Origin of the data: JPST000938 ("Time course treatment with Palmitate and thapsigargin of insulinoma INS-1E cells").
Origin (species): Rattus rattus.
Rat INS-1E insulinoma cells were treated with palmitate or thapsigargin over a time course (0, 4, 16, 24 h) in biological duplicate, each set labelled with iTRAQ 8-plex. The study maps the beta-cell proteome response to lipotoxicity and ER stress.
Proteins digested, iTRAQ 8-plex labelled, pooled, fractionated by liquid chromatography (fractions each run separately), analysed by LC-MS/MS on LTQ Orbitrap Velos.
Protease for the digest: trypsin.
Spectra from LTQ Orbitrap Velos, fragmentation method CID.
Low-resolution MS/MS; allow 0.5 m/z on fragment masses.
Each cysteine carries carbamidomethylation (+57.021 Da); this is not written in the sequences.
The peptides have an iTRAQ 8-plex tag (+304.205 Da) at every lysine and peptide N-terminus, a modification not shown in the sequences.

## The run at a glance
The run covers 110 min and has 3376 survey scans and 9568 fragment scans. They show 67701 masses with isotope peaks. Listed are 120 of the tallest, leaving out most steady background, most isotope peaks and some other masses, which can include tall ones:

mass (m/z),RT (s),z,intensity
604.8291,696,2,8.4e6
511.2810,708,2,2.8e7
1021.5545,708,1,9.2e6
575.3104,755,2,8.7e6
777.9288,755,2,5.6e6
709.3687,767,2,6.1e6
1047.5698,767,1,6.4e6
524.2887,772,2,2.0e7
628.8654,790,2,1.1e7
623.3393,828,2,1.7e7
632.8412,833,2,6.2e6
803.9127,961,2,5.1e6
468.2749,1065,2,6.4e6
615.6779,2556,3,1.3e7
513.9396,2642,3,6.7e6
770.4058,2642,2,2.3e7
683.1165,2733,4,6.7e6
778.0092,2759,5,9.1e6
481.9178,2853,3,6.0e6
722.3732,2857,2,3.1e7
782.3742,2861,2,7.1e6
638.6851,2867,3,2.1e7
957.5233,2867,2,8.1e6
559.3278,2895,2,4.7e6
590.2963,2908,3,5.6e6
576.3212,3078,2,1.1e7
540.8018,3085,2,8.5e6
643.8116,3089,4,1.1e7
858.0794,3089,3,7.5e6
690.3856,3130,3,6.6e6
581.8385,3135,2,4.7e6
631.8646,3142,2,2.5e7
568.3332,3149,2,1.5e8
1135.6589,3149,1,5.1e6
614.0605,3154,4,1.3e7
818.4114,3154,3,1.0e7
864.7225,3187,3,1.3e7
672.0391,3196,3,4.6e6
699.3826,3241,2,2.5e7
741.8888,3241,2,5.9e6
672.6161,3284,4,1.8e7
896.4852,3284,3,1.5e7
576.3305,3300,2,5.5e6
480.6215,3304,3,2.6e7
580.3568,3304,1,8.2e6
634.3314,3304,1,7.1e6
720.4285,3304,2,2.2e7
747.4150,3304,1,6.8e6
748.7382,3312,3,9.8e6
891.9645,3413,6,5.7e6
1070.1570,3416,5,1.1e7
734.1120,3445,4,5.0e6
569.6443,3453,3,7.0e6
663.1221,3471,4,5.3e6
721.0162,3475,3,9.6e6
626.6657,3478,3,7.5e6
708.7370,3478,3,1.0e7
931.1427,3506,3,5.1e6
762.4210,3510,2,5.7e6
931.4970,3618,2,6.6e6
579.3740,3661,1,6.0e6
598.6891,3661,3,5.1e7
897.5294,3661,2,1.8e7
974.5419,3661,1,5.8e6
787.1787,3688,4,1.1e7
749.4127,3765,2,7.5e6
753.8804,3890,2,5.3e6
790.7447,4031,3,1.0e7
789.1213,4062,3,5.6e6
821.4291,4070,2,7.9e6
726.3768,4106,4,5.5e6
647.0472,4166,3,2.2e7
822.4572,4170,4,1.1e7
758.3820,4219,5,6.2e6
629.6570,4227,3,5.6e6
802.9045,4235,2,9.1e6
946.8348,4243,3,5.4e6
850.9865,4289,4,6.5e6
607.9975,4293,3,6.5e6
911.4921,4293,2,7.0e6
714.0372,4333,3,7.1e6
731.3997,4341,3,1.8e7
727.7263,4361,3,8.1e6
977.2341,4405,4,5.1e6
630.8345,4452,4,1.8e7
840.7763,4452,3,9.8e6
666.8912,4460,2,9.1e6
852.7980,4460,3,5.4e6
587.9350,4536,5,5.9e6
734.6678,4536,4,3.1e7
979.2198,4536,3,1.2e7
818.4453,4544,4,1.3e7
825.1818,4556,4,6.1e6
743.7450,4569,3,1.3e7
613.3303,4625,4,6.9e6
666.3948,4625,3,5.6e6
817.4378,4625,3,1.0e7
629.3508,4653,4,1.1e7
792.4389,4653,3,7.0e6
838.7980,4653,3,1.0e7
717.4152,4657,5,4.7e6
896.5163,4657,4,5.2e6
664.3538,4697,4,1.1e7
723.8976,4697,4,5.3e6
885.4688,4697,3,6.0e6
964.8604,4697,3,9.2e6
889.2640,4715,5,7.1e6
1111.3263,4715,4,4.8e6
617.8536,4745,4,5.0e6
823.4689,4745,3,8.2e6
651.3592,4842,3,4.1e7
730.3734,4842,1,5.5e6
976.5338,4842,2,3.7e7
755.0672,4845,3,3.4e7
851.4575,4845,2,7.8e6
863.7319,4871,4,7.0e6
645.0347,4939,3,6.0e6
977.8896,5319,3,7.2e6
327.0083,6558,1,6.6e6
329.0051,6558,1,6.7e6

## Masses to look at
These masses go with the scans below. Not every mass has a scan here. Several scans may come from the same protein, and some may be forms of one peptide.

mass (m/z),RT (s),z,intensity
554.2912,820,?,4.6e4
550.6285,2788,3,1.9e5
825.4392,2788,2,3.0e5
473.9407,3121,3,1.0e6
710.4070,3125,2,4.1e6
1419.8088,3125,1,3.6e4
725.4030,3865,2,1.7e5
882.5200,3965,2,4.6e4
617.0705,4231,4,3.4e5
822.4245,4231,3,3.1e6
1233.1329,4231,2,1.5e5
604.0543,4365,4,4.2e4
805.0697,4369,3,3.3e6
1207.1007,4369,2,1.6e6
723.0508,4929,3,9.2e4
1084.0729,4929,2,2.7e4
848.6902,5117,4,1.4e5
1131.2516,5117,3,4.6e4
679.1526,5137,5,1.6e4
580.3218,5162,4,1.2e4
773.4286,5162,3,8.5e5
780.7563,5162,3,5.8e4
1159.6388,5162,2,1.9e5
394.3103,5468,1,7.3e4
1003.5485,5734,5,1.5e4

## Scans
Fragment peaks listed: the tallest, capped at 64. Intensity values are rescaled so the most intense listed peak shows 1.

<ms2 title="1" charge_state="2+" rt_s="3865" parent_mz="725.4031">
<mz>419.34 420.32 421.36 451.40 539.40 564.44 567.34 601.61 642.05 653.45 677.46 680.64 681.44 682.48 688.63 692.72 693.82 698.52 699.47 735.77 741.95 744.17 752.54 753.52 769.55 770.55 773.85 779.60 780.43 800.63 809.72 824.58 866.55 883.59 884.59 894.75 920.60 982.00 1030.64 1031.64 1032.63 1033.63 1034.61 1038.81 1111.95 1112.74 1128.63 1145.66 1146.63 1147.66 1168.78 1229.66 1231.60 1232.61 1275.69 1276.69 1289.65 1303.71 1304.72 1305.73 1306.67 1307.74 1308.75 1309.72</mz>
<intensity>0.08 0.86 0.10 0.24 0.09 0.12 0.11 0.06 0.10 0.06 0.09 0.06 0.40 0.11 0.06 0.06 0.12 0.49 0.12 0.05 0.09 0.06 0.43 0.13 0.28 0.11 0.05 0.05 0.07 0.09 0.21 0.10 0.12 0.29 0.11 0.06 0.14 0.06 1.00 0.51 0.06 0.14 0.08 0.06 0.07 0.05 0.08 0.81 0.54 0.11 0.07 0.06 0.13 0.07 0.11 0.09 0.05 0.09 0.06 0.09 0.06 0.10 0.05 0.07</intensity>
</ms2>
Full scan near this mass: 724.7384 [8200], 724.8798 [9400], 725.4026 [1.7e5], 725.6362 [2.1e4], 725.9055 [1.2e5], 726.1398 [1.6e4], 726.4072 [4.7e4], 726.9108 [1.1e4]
Proposed sequence: DFNAPALLER (very high)
Source protein: Flt3-interacting zinc finger protein 1 (Fiz1, A6KNR1, Rattus norvegicus)
Peak identities: 420.32 b1, 421.36 b1 M+1, 539.40 a2, 567.34 b2, 653.45 a3, 681.44 b3, 682.48 b3 M+1, 698.52 y6, 699.47 y6 M+1, 752.54 b4, 753.52 b4 M+1, 769.55 y7, 770.55 y7 M+1, 866.55 y8-17, 883.59 y8, 884.59 y8 M+1, 920.60 b6, 1030.64 y9, 1031.64 y9 M+1, 1033.63 b7, 1034.61 b7 M+1, 1128.63 b8-18, 1275.69 b9, 1276.69 b9 M+1

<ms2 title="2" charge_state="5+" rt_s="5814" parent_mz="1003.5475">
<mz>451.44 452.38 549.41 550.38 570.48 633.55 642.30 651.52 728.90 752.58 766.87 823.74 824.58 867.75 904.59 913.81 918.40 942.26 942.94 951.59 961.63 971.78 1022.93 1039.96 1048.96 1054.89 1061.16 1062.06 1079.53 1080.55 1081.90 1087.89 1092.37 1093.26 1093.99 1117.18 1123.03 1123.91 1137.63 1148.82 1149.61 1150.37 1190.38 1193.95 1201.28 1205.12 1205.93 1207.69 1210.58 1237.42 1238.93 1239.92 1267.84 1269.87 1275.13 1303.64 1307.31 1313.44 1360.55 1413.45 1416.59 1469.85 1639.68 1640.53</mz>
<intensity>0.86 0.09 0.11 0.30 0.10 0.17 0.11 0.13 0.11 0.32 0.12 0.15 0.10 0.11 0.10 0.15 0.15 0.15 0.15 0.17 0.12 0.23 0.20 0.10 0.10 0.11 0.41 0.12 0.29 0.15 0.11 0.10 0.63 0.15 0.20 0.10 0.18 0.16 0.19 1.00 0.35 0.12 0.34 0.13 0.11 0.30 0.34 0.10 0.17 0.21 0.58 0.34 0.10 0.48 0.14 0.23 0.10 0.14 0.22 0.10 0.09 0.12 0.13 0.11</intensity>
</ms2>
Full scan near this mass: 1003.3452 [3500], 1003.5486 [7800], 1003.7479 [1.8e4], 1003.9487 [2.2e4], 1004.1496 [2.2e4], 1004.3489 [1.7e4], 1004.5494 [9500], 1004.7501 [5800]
Proposed sequence: TGVACSVSQAQKDELILEGNDIELVSNSAALIQQATTVK (high)
Source protein: Large ribosomal subunit protein uL6 (Rpl9, P17077, Rattus norvegicus)
Peak identities: 451.44 y1, 452.38 y1 M+1, 550.38 y2, 651.52 y3, 752.58 y4, 823.74 y5, 824.58 y5 M+1, 913.81 b12^2, 951.59 y6, 961.63 b7-18, 1079.53 y7, 1080.55 y7 M+1, 1092.37 b15^2, 1148.82 b16^2, 1205.12 b17^2, 1210.58 y20^2, 1238.93 y21^2, 1269.87 b18^2, 1303.64 y22^2, 1416.59 y24^2

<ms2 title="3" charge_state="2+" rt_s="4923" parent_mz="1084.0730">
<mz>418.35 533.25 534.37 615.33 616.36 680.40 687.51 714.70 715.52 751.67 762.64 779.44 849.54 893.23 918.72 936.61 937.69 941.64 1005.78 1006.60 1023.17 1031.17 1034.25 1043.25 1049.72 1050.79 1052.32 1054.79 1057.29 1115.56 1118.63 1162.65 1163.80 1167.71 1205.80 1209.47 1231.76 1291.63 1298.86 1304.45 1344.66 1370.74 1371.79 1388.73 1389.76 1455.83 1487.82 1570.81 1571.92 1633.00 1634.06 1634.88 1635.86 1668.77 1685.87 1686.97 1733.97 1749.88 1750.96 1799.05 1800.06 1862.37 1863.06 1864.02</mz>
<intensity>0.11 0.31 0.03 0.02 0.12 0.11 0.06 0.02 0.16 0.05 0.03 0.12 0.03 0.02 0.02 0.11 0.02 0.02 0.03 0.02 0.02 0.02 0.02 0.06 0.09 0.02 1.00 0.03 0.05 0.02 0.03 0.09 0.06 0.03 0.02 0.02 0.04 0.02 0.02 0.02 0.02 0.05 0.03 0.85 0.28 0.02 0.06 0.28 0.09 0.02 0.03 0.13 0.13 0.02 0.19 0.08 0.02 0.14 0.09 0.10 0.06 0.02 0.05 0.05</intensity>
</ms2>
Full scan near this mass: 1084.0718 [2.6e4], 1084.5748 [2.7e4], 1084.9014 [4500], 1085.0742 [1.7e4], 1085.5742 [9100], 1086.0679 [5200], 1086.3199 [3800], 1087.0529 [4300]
Proposed sequence: IDM(ox)VPELLSSNLCSLR (very high)
Source protein: DIS3 homolog, exosome endoribonuclease and 3'-5' exoribonuclease (Dis3, F7EPZ4, Rattus norvegicus)
Peak identities: 418.35 b1, 533.25 b2, 534.37 b2 M+1, 680.40 b3, 779.44 b4, 849.54 y7, 936.61 y8, 937.69 y8 M+1, 1049.72 y9, 1050.79 y9 M+1, 1118.63 b7, 1162.65 y10, 1163.80 y10 M+1, 1231.76 b8, 1370.74 y12-18, 1388.73 y12, 1389.76 y12 M+1, 1487.82 y13, 1633.00 b12, 1634.06 b12 M+1, 1634.88 y14, 1635.86 y14 M+1, 1749.88 y15, 1750.96 y15 M+1, 1863.06 b14-17, 1864.02 b14-17 M+1

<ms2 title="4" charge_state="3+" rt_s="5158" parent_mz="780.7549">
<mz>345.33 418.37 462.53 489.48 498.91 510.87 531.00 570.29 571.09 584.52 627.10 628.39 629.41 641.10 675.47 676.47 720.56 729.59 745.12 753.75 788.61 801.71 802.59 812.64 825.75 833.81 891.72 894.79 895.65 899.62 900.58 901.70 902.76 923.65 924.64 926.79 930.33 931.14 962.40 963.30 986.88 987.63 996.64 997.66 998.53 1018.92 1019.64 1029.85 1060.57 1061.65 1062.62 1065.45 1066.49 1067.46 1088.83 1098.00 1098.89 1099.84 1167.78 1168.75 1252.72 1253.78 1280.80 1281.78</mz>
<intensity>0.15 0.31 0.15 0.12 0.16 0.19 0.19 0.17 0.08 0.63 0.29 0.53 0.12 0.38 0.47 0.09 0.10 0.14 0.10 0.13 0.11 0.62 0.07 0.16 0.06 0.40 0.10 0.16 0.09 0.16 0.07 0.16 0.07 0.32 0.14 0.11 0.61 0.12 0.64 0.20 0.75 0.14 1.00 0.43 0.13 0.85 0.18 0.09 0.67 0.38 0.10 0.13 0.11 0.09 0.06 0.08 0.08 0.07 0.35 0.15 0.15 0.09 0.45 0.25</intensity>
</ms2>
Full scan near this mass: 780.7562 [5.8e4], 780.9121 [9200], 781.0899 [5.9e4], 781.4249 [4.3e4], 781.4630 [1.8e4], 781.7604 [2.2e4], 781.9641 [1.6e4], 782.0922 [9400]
Proposed sequence: unassigned

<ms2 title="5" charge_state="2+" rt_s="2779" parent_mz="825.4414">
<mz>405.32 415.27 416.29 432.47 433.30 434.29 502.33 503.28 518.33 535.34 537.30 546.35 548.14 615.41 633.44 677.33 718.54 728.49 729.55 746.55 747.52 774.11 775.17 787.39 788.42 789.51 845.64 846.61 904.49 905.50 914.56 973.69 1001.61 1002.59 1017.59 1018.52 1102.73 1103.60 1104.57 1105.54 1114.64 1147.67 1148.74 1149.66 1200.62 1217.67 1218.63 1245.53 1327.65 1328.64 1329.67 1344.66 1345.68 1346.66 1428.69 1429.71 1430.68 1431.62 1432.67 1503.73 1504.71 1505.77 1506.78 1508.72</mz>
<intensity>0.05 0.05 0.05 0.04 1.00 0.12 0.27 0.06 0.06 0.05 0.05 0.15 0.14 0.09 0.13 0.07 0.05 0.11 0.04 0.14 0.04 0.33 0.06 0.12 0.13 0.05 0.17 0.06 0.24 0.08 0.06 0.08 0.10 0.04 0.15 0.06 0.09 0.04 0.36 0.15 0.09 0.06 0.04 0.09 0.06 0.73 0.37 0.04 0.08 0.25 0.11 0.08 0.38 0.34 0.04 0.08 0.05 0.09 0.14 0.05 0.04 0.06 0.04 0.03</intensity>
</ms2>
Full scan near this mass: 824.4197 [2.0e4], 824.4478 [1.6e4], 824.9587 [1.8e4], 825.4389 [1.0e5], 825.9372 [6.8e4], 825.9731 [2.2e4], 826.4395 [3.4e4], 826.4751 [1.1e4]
Proposed sequence: QLSLVQEDGSNR (very high)
Source protein: Condensin-2 complex subunit H2 (Ncaph2, Q4V8I2, Rattus norvegicus)
Peak identities: 405.32 a1, 415.27 y4-18, 416.29 y4-17, 433.30 y4 or b1, 518.33 a2, 546.35 b2, 615.41 b3-18, 633.44 b3, 677.33 y6, 718.54 a4, 728.49 b4-18, 746.55 b4, 747.52 b4 M+1, 787.39 y7-18, 788.42 y7-17, 789.51 y7-17 M+1, 845.64 b5, 846.61 b5 M+1, 904.49 y8, 905.50 y8 M+1, 973.69 b6, 1017.59 y9, 1018.52 y9 M+1, 1102.73 b7, 1103.60 b7 M+1, 1104.57 y10, 1105.54 y10 M+1, 1217.67 y11, 1218.63 y11 M+1, 1344.66 b10-17

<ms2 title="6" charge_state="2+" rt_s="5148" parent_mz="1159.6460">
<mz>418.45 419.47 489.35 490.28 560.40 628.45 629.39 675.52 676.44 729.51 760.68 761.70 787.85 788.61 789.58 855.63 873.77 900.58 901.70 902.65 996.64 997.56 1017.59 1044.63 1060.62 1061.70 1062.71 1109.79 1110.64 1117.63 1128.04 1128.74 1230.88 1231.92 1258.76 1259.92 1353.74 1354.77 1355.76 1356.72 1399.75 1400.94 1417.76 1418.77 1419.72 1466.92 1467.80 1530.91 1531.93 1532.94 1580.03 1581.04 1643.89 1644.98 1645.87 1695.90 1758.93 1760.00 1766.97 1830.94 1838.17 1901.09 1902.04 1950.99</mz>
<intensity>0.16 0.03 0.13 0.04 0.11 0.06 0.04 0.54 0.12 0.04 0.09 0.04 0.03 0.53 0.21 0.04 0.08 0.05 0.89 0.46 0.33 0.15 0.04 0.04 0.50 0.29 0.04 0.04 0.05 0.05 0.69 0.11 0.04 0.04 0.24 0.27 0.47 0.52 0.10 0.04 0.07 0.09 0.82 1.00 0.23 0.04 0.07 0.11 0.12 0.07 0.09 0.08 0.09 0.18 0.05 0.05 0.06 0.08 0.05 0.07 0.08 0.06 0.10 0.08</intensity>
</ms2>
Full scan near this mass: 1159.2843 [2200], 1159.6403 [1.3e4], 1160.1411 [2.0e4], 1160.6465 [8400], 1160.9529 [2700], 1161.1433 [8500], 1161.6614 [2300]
Proposed sequence: LAADLLPFIPSM(ox)TPGEVAR (high)
Source protein: FAST kinase domain-containing protein 4 (Tbrg4, Q5M9G9, Rattus norvegicus)
Peak identities: 418.45 b1, 419.47 b1 M+1, 489.35 b2, 490.28 b2 M+1, 560.40 b3, 628.45 y6, 675.52 b4, 676.44 b4 M+1, 729.51 y7, 760.68 a5, 788.61 b5, 789.58 b5 M+1, 873.77 a6, 901.70 b6, 902.65 b6 M+1, 1060.62 y10, 1061.70 y10 M+1, 1128.74 b8-17, 1230.88 a9, 1258.76 b9, 1399.75 y13-18, 1417.76 y13, 1530.91 y14, 1531.93 y14 M+1, 1643.89 y15, 1758.93 y16, 1901.09 y18

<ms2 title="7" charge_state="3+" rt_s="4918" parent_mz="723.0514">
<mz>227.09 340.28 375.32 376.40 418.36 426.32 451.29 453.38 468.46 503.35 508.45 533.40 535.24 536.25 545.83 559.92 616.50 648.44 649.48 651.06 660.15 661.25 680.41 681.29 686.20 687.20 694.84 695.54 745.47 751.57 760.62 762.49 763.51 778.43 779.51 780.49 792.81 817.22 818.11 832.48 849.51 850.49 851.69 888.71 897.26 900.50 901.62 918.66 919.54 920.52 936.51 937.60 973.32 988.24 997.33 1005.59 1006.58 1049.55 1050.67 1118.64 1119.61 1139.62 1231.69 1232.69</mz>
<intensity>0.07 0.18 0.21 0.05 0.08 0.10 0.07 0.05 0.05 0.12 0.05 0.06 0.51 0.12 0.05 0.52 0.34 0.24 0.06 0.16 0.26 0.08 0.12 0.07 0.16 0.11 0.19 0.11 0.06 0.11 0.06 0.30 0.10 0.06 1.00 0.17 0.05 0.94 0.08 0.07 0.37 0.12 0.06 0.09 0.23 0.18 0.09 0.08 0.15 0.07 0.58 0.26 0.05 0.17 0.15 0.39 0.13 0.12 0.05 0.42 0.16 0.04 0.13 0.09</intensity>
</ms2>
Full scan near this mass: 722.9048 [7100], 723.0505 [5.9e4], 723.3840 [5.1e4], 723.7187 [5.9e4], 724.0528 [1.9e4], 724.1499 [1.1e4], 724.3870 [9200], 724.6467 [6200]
The same neutral mass as scan 3, in a different charge state and at about the same time. Shared peaks include scan 3's b2, b3, b4, b7, b8, y7, y8 and y9.
Proposed sequence: IDM(ox)VPELLSSNLCSLR (very high)
Source protein: DIS3 homolog, exosome endoribonuclease and 3'-5' exoribonuclease (Dis3, F7EPZ4, Rattus norvegicus)
Peak identities: 375.32 y3, 376.40 y3 M+1, 418.36 b1, 503.35 b6^2, 533.40 b2, 535.24 y4, 536.25 y4 M+1, 559.92 b7^2, 616.50 b8^2, 648.44 y5, 649.48 y5 M+1, 651.06 b9-18^2, 660.15 b9^2, 680.41 b3, 694.84 y12^2 or b10-18^2, 745.47 y6-17, 751.57 b11-18^2 or a4, 760.62 b11^2, 762.49 y6, 763.51 y6 M+1, 779.51 b4, 780.49 b4 M+1, 817.22 b12^2, 832.48 y7-17, 849.51 y7, 850.49 y7 M+1, 897.26 b13^2, 919.54 y8-17, 920.52 y8-17 M+1, 936.51 y8, 937.60 y8 M+1, 988.24 b15-18^2, 997.33 b15^2, 1005.59 b6, 1006.58 b6 M+1, 1049.55 y9, 1050.67 y9 M+1, 1118.64 b7, 1119.61 b7 M+1, 1231.69 b8, 1232.69 b8 M+1

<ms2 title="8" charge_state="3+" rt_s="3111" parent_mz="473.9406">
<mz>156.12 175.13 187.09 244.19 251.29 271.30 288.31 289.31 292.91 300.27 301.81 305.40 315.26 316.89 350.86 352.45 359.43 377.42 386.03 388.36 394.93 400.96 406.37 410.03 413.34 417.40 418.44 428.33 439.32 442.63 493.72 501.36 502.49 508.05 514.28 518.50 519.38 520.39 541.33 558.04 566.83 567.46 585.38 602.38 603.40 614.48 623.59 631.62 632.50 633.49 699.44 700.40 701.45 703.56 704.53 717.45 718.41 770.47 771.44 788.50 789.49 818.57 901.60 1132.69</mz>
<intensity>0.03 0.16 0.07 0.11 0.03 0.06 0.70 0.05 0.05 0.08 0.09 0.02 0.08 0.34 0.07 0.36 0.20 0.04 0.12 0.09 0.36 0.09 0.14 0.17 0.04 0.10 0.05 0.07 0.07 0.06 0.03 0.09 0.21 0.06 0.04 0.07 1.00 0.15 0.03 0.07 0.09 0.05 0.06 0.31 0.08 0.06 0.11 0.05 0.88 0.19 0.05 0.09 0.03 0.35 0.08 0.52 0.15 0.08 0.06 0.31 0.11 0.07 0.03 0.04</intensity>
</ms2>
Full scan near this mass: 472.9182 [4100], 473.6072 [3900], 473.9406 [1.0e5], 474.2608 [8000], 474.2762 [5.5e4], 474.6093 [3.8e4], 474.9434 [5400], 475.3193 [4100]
Proposed sequence: TLLADQGEIR (very high)
Source protein: Metastasis-associated gene family, member 2 (Mta2, B2GV01, Rattus norvegicus)
Peak identities: 175.13 y1, 271.30 y2-17, 288.31 y2, 301.81 y5^2, 316.89 b3^2, 352.45 b4^2, 359.43 y6^2, 394.93 y7^2, 400.96 b5-18^2, 406.37 b1, 410.03 b5^2, 417.40 y3, 501.36 b2-18, 502.49 b7^2, 508.05 y9^2, 519.38 b2, 520.39 b2 M+1, 558.04 b8-18^2, 566.83 b8^2, 585.38 y5-17, 602.38 y5, 603.40 y5 M+1, 623.59 b9^2, 632.50 b3, 633.49 b3 M+1, 699.44 y6-18, 700.40 y6-17, 701.45 y6-17 M+1, 703.56 b4, 704.53 b4 M+1, 717.45 y6, 718.41 y6 M+1, 770.47 y7-18, 788.50 y7, 789.49 y7 M+1, 818.57 b5, 901.60 y8, 1132.69 b8

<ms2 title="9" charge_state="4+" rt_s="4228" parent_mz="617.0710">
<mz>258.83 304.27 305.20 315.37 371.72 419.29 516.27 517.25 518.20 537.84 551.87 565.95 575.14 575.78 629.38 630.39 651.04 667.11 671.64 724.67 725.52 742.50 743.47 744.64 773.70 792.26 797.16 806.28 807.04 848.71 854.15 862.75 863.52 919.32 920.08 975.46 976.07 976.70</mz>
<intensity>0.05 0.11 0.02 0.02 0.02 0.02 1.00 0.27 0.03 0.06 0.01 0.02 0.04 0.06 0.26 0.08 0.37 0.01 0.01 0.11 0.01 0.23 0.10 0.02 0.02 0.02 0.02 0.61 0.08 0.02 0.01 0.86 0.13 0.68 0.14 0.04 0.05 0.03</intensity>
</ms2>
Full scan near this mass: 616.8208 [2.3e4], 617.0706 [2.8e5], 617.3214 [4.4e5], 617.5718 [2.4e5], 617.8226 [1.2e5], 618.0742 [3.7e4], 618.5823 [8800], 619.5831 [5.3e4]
Proposed sequence: TQAVFNHTEDYILLPDER (very high)
Source protein: Cleavage stimulation factor subunit 1 (Cstf1, Q5BJQ6, Rattus norvegicus)
Peak identities: 258.83 y4^2, 304.27 y2, 516.27 y4, 517.25 y4 M+1, 629.38 y5, 630.39 y5 M+1, 724.67 b10^2, 742.50 y6, 743.47 y6 M+1, 806.28 b11^2, 862.75 b12^2, 919.32 b13^2, 975.46 b14^2

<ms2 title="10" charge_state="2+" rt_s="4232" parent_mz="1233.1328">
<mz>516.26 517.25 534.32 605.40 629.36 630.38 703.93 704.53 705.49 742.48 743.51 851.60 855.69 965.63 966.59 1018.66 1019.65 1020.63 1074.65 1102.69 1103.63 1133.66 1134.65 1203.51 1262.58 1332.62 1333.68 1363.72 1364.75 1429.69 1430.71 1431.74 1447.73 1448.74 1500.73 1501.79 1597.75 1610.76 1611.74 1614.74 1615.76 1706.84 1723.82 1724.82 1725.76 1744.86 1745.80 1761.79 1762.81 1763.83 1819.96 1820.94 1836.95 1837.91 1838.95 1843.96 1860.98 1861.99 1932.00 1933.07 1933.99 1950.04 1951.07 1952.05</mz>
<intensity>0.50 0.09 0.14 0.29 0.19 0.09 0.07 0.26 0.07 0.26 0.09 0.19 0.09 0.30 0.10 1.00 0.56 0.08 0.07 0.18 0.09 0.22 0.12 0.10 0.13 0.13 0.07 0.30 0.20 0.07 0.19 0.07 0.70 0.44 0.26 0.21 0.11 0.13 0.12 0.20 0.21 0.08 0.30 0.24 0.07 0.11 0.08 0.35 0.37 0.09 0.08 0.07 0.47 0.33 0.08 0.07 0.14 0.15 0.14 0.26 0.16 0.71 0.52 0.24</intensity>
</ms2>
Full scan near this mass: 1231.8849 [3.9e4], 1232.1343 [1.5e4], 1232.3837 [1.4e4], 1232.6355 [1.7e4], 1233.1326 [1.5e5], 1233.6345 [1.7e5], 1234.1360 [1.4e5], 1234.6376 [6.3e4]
Same neutral mass as scan 9, in a different charge state and at about the same time. Recurring here: scan 9's y4, y5 and y6.
Proposed sequence: TQAVFNHTEDYILLPDER (very high)
Source protein: Cleavage stimulation factor subunit 1 (Cstf1, Q5BJQ6, Rattus norvegicus)
Peak identities: 516.26 y4, 534.32 b2, 605.40 b3, 629.36 y5, 630.38 y5 M+1, 704.53 b4, 705.49 b4 M+1, 742.48 y6, 743.51 y6 M+1, 851.60 b5, 855.69 y7, 965.63 b6, 966.59 b6 M+1, 1018.66 y8, 1019.65 y8 M+1, 1074.65 a7, 1102.69 b7, 1103.63 b7 M+1, 1133.66 y9, 1134.65 y9 M+1, 1262.58 y10, 1332.62 b9, 1333.68 b9 M+1, 1363.72 y11, 1364.75 y11 M+1, 1429.69 b10-18, 1430.71 b10-17, 1431.74 b10-17 M+1, 1447.73 b10, 1448.74 b10 M+1, 1500.73 y12, 1501.79 y12 M+1, 1597.75 y13-17, 1610.76 b11, 1611.74 b11 M+1, 1614.74 y13, 1615.76 y13 M+1, 1706.84 b12-17, 1723.82 b12, 1724.82 b12 M+1, 1744.86 y14-17, 1745.80 y14-17 M+1, 1761.79 y14, 1762.81 y14 M+1, 1819.96 b13-17, 1820.94 b13-17 M+1, 1836.95 b13, 1837.91 b13 M+1, 1843.96 y15-17, 1860.98 y15, 1861.99 y15 M+1, 1932.00 y16, 1933.07 b14-17, 1933.99 b14-17 M+1, 1950.04 b14, 1951.07 b14 M+1

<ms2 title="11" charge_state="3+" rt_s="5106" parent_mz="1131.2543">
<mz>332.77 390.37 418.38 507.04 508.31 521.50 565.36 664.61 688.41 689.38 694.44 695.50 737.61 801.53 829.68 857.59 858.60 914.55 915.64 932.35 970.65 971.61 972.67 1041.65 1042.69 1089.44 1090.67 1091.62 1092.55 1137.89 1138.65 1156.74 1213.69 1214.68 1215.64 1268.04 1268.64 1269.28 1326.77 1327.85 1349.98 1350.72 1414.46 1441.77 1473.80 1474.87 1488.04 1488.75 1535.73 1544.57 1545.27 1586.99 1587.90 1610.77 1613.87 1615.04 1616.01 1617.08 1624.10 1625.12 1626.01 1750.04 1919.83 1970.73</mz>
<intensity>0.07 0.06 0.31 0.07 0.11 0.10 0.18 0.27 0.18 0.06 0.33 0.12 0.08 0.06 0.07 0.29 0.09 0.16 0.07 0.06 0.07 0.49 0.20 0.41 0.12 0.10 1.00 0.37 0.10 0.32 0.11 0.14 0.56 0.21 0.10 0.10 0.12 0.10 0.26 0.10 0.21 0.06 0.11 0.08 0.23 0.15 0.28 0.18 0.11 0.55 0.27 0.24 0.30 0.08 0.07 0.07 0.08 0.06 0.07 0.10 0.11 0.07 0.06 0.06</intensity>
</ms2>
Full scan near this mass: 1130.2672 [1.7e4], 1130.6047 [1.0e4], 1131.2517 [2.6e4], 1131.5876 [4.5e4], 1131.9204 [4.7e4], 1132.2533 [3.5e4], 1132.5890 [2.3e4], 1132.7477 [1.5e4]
Proposed sequence: LFEYGGFPPESNYLFLGDYVDRGK (very high)
Source protein: Serine/threonine-protein phosphatase PP1-alpha catalytic subunit (Ppp1ca, P62138, Rattus norvegicus) (or a close relative)
Peak identities: 332.77 y3^2, 418.38 b1, 508.31 y2, 521.50 y6^2, 565.36 b2, 664.61 y3, 688.41 y15-18^3 or y15-17^3, 694.44 b3, 695.50 b3 M+1, 737.61 y10^2, 857.59 b4, 858.60 b4 M+1, 914.55 b5, 915.64 b5 M+1, 971.61 b6, 972.67 b6 M+1, 1041.65 y6, 1042.69 y6 M+1, 1089.44 y16^2, 1137.89 y17^2, 1156.74 y7, 1213.69 y8, 1214.68 y8 M+1, 1268.64 y20^2, 1326.77 y9, 1327.85 y9 M+1, 1349.98 y21^2, 1414.46 y22^2, 1441.77 b10, 1473.80 y10, 1474.87 y10 M+1, 1488.04 y23^2, 1586.99 y11, 1750.04 y12

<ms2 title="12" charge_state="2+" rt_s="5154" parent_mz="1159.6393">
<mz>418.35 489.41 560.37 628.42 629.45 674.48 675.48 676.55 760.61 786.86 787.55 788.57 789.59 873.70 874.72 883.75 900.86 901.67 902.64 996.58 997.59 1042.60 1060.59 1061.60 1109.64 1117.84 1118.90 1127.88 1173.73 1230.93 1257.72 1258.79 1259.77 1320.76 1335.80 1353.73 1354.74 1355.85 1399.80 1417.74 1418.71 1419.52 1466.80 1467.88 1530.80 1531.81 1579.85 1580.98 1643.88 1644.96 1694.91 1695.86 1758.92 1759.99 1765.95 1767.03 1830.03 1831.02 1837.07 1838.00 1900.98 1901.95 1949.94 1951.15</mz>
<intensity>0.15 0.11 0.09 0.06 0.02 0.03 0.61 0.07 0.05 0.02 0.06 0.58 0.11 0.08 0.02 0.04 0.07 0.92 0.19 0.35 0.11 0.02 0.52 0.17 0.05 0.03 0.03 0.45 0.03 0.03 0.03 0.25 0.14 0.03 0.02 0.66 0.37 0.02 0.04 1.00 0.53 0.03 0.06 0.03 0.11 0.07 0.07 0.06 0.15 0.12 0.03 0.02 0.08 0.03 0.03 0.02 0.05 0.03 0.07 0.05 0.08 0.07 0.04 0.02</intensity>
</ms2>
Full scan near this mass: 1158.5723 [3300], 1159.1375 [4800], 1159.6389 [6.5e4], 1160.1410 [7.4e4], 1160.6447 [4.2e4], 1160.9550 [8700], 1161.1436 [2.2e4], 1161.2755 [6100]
Same precursor as scan 6 and at about the same time. Recurring here: scan 6's b9, y6, y10, y13, y14, y15, y16 and y18.
Proposed sequence: LAADLLPFIPSM(ox)TPGEVAR (very high)
Source protein: FAST kinase domain-containing protein 4 (Tbrg4, Q5M9G9, Rattus norvegicus)
Peak identities: 418.35 b1, 489.41 b2, 560.37 b3, 628.42 y6, 629.45 y6 M+1, 675.48 b4, 676.55 b4 M+1, 760.61 a5, 788.57 b5, 789.59 b5 M+1, 873.70 a6, 901.67 b6, 902.64 b6 M+1, 1042.60 y10-18, 1060.59 y10, 1061.60 y10 M+1, 1117.84 a8, 1173.73 y11, 1258.79 b9, 1259.77 b9 M+1, 1320.76 y12, 1355.85 b10, 1399.80 y13-18, 1417.74 y13, 1418.71 y13 M+1, 1530.80 y14, 1531.81 y14 M+1, 1643.88 y15, 1644.96 y15 M+1, 1758.92 y16, 1830.03 y17, 1831.02 y17 M+1, 1900.98 y18, 1901.95 y18 M+1

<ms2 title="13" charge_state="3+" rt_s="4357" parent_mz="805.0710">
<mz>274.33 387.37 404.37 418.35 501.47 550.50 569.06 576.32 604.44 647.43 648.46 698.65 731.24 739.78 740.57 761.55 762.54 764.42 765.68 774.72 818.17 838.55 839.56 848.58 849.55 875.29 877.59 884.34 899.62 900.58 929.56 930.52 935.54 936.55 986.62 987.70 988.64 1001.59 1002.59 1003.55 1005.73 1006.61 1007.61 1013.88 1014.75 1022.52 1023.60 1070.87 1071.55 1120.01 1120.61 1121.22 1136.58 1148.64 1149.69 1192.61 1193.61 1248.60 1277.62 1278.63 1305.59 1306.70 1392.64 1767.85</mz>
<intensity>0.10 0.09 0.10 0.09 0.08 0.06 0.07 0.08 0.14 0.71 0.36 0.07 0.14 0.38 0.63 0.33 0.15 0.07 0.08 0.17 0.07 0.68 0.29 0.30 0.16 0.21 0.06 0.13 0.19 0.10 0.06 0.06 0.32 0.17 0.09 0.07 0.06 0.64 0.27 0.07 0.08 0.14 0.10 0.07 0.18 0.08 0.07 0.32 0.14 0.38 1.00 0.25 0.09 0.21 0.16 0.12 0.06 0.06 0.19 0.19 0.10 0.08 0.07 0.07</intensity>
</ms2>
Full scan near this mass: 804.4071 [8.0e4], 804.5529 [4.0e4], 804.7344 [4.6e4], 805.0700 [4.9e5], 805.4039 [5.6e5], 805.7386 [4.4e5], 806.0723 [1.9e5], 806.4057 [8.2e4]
Proposed sequence: VGDYVYFENSSSNPYLVR (very high)
Source protein: Metastasis-associated gene family, member 2 (Mta2, B2GV01, Rattus norvegicus)
Peak identities: 274.33 y2, 387.37 y3, 404.37 b1, 501.47 b6^2, 550.50 y4, 569.06 y10^2, 576.32 b3, 647.43 y5, 648.46 y5 M+1, 739.78 b10^2, 761.55 y6, 762.54 y6 M+1, 774.72 b11-18^2, 818.17 b12-18^2, 838.55 b5, 839.56 b5 M+1, 848.58 y7, 849.55 y7 M+1, 884.34 b13^2, 935.54 y8, 936.55 y8 M+1, 1001.59 b6, 1002.59 b6 M+1, 1013.88 b15^2, 1022.52 y9, 1023.60 y9 M+1, 1070.87 b16^2, 1120.01 b17^2, 1136.58 y10, 1148.64 b7, 1149.69 b7 M+1, 1248.60 y11-17, 1277.62 b8, 1278.63 b8 M+1

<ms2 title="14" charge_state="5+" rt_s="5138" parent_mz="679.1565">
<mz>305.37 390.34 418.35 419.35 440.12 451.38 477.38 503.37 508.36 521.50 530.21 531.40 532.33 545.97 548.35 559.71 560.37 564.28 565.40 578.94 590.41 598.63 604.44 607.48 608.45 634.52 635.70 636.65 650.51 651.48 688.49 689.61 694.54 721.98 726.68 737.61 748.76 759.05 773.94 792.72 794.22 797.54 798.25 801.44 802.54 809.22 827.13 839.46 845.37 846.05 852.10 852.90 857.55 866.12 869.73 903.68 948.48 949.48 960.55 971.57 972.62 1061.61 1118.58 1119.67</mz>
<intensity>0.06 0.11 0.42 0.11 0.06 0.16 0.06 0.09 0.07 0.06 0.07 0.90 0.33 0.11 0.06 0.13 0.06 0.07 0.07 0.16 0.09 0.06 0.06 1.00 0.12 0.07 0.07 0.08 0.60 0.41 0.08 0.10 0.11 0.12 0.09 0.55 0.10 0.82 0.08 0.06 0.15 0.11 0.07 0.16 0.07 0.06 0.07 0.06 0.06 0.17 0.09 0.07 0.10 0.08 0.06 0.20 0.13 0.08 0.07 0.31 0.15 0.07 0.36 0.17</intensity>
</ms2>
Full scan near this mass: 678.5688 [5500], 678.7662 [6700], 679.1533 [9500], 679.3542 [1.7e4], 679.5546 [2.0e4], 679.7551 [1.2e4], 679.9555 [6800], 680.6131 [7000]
The same neutral mass as scan 11, at another charge. Shared peaks include scan 11's b1, b3, b4, b6, y2, y6^2 and y10^2.
Proposed sequence: LFEYGGFPPESNYLFLGDYVDRGK (very high)
Source protein: Serine/threonine-protein phosphatase PP1-alpha catalytic subunit (Ppp1ca, P62138, Rattus norvegicus) (or a close relative)
Peak identities: 390.34 a1 or y4^2, 418.35 b1, 419.35 b1 M+1, 451.38 y1, 508.36 y2, 521.50 y6^2, 578.94 y7^2, 607.48 y8^2, 694.54 b3, 726.68 y16^3, 737.61 y10^2, 759.05 y17^3, 794.22 y11^2, 839.46 b4-18, 846.05 y20^3, 857.55 b4, 903.68 b13^2, 971.57 b6, 972.62 b6 M+1, 1118.58 b7 or b17^2

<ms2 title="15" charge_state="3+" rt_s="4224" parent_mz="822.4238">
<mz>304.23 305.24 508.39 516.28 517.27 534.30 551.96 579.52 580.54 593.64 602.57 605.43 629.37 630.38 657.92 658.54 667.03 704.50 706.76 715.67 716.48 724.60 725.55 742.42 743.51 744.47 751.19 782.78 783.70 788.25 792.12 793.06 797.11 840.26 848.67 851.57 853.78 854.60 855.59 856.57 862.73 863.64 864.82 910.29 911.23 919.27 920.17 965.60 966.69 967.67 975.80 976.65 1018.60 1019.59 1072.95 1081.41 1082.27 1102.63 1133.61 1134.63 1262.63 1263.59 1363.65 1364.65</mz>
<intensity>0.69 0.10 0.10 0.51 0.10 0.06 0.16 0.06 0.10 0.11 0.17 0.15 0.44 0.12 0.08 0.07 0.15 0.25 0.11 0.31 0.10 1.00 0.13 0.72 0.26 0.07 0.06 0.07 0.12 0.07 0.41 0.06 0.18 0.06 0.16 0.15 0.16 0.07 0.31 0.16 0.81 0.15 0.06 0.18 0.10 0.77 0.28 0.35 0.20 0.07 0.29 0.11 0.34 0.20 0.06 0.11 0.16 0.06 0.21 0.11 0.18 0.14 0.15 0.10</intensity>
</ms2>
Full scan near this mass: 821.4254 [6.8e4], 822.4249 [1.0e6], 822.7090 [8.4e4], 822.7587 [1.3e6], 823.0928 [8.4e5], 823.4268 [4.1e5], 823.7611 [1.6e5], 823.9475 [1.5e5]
The same neutral mass as scan 10, in a different charge state and at about the same time. Shared peaks include scan 10's y4, y5, y6, y7, y8, y9, y10 and y11.
Proposed sequence: TQAVFNHTEDYILLPDER (very high)
Source protein: Cleavage stimulation factor subunit 1 (Cstf1, Q5BJQ6, Rattus norvegicus)
Peak identities: 304.23 y2, 516.28 y4, 517.27 y4 M+1, 534.30 b2, 551.96 b7^2, 602.57 b8^2, 605.43 b3, 629.37 y5, 630.38 y5 M+1, 657.92 b9-18^2, 667.03 b9^2, 704.50 b4, 715.67 b10-18^2, 724.60 b10^2, 742.42 y6, 743.51 y6 M+1, 751.19 y12^2, 797.11 b11-18^2, 851.57 b5, 855.59 y7, 856.57 y7 M+1, 862.73 b12^2, 919.27 b13^2, 965.60 b6, 975.80 b14^2, 1018.60 y8, 1019.59 y8 M+1, 1102.63 b7, 1133.61 y9, 1134.63 y9 M+1, 1262.63 y10, 1263.59 y10 M+1, 1363.65 y11, 1364.65 y11 M+1

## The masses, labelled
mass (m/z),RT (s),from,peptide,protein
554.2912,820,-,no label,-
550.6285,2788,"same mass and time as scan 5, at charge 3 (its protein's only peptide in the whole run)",QLSLVQEDGSNR,Ncaph2 (rests on one peptide)
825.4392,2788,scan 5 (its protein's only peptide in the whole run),QLSLVQEDGSNR,Ncaph2 (rests on one peptide)
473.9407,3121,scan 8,TLLADQGEIR,Mta2
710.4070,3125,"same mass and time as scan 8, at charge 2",TLLADQGEIR,Mta2
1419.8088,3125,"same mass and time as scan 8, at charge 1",TLLADQGEIR,Mta2
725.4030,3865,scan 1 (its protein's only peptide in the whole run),DFNAPALLER,Fiz1 (rests on one peptide)
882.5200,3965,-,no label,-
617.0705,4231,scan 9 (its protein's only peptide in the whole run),TQAVFNHTEDYILLPDER,Cstf1 (rests on one peptide)
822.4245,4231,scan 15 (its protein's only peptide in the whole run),TQAVFNHTEDYILLPDER,Cstf1 (rests on one peptide)
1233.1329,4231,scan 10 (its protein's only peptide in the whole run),TQAVFNHTEDYILLPDER,Cstf1 (rests on one peptide)
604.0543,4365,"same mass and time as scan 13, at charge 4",VGDYVYFENSSSNPYLVR,Mta2
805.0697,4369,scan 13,VGDYVYFENSSSNPYLVR,Mta2
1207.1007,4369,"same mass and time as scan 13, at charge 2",VGDYVYFENSSSNPYLVR,Mta2
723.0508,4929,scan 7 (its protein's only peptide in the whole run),IDM(ox)VPELLSSNLCSLR,Dis3 (rests on one peptide)
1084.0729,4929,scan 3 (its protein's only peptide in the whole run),IDM(ox)VPELLSSNLCSLR,Dis3 (rests on one peptide)
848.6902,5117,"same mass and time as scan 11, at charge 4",LFEYGGFPPESNYLFLGDYVDRGK,Ppp1ca (or a close relative)
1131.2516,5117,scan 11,LFEYGGFPPESNYLFLGDYVDRGK,Ppp1ca (or a close relative)
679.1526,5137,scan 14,LFEYGGFPPESNYLFLGDYVDRGK,Ppp1ca (or a close relative)
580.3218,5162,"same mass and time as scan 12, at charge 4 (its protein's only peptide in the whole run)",LAADLLPFIPSM(ox)TPGEVAR,Tbrg4 (rests on one peptide)
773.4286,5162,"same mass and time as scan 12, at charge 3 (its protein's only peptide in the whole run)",LAADLLPFIPSM(ox)TPGEVAR,Tbrg4 (rests on one peptide)
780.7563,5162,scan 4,no label,-
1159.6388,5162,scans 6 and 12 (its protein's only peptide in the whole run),LAADLLPFIPSM(ox)TPGEVAR,Tbrg4 (rests on one peptide)
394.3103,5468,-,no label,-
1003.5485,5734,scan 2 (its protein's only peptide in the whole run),TGVACSVSQAQKDELILEGNDIELVSNSAALIQQATTVK,Rpl9 (rests on one peptide)

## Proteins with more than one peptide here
- Scans 8 and 13: 2 peptides of Metastasis-associated gene family, member 2 (Mta2, B2GV01, Rattus norvegicus). These scans cover residues 8-25 and 139-148 of its 668 residues.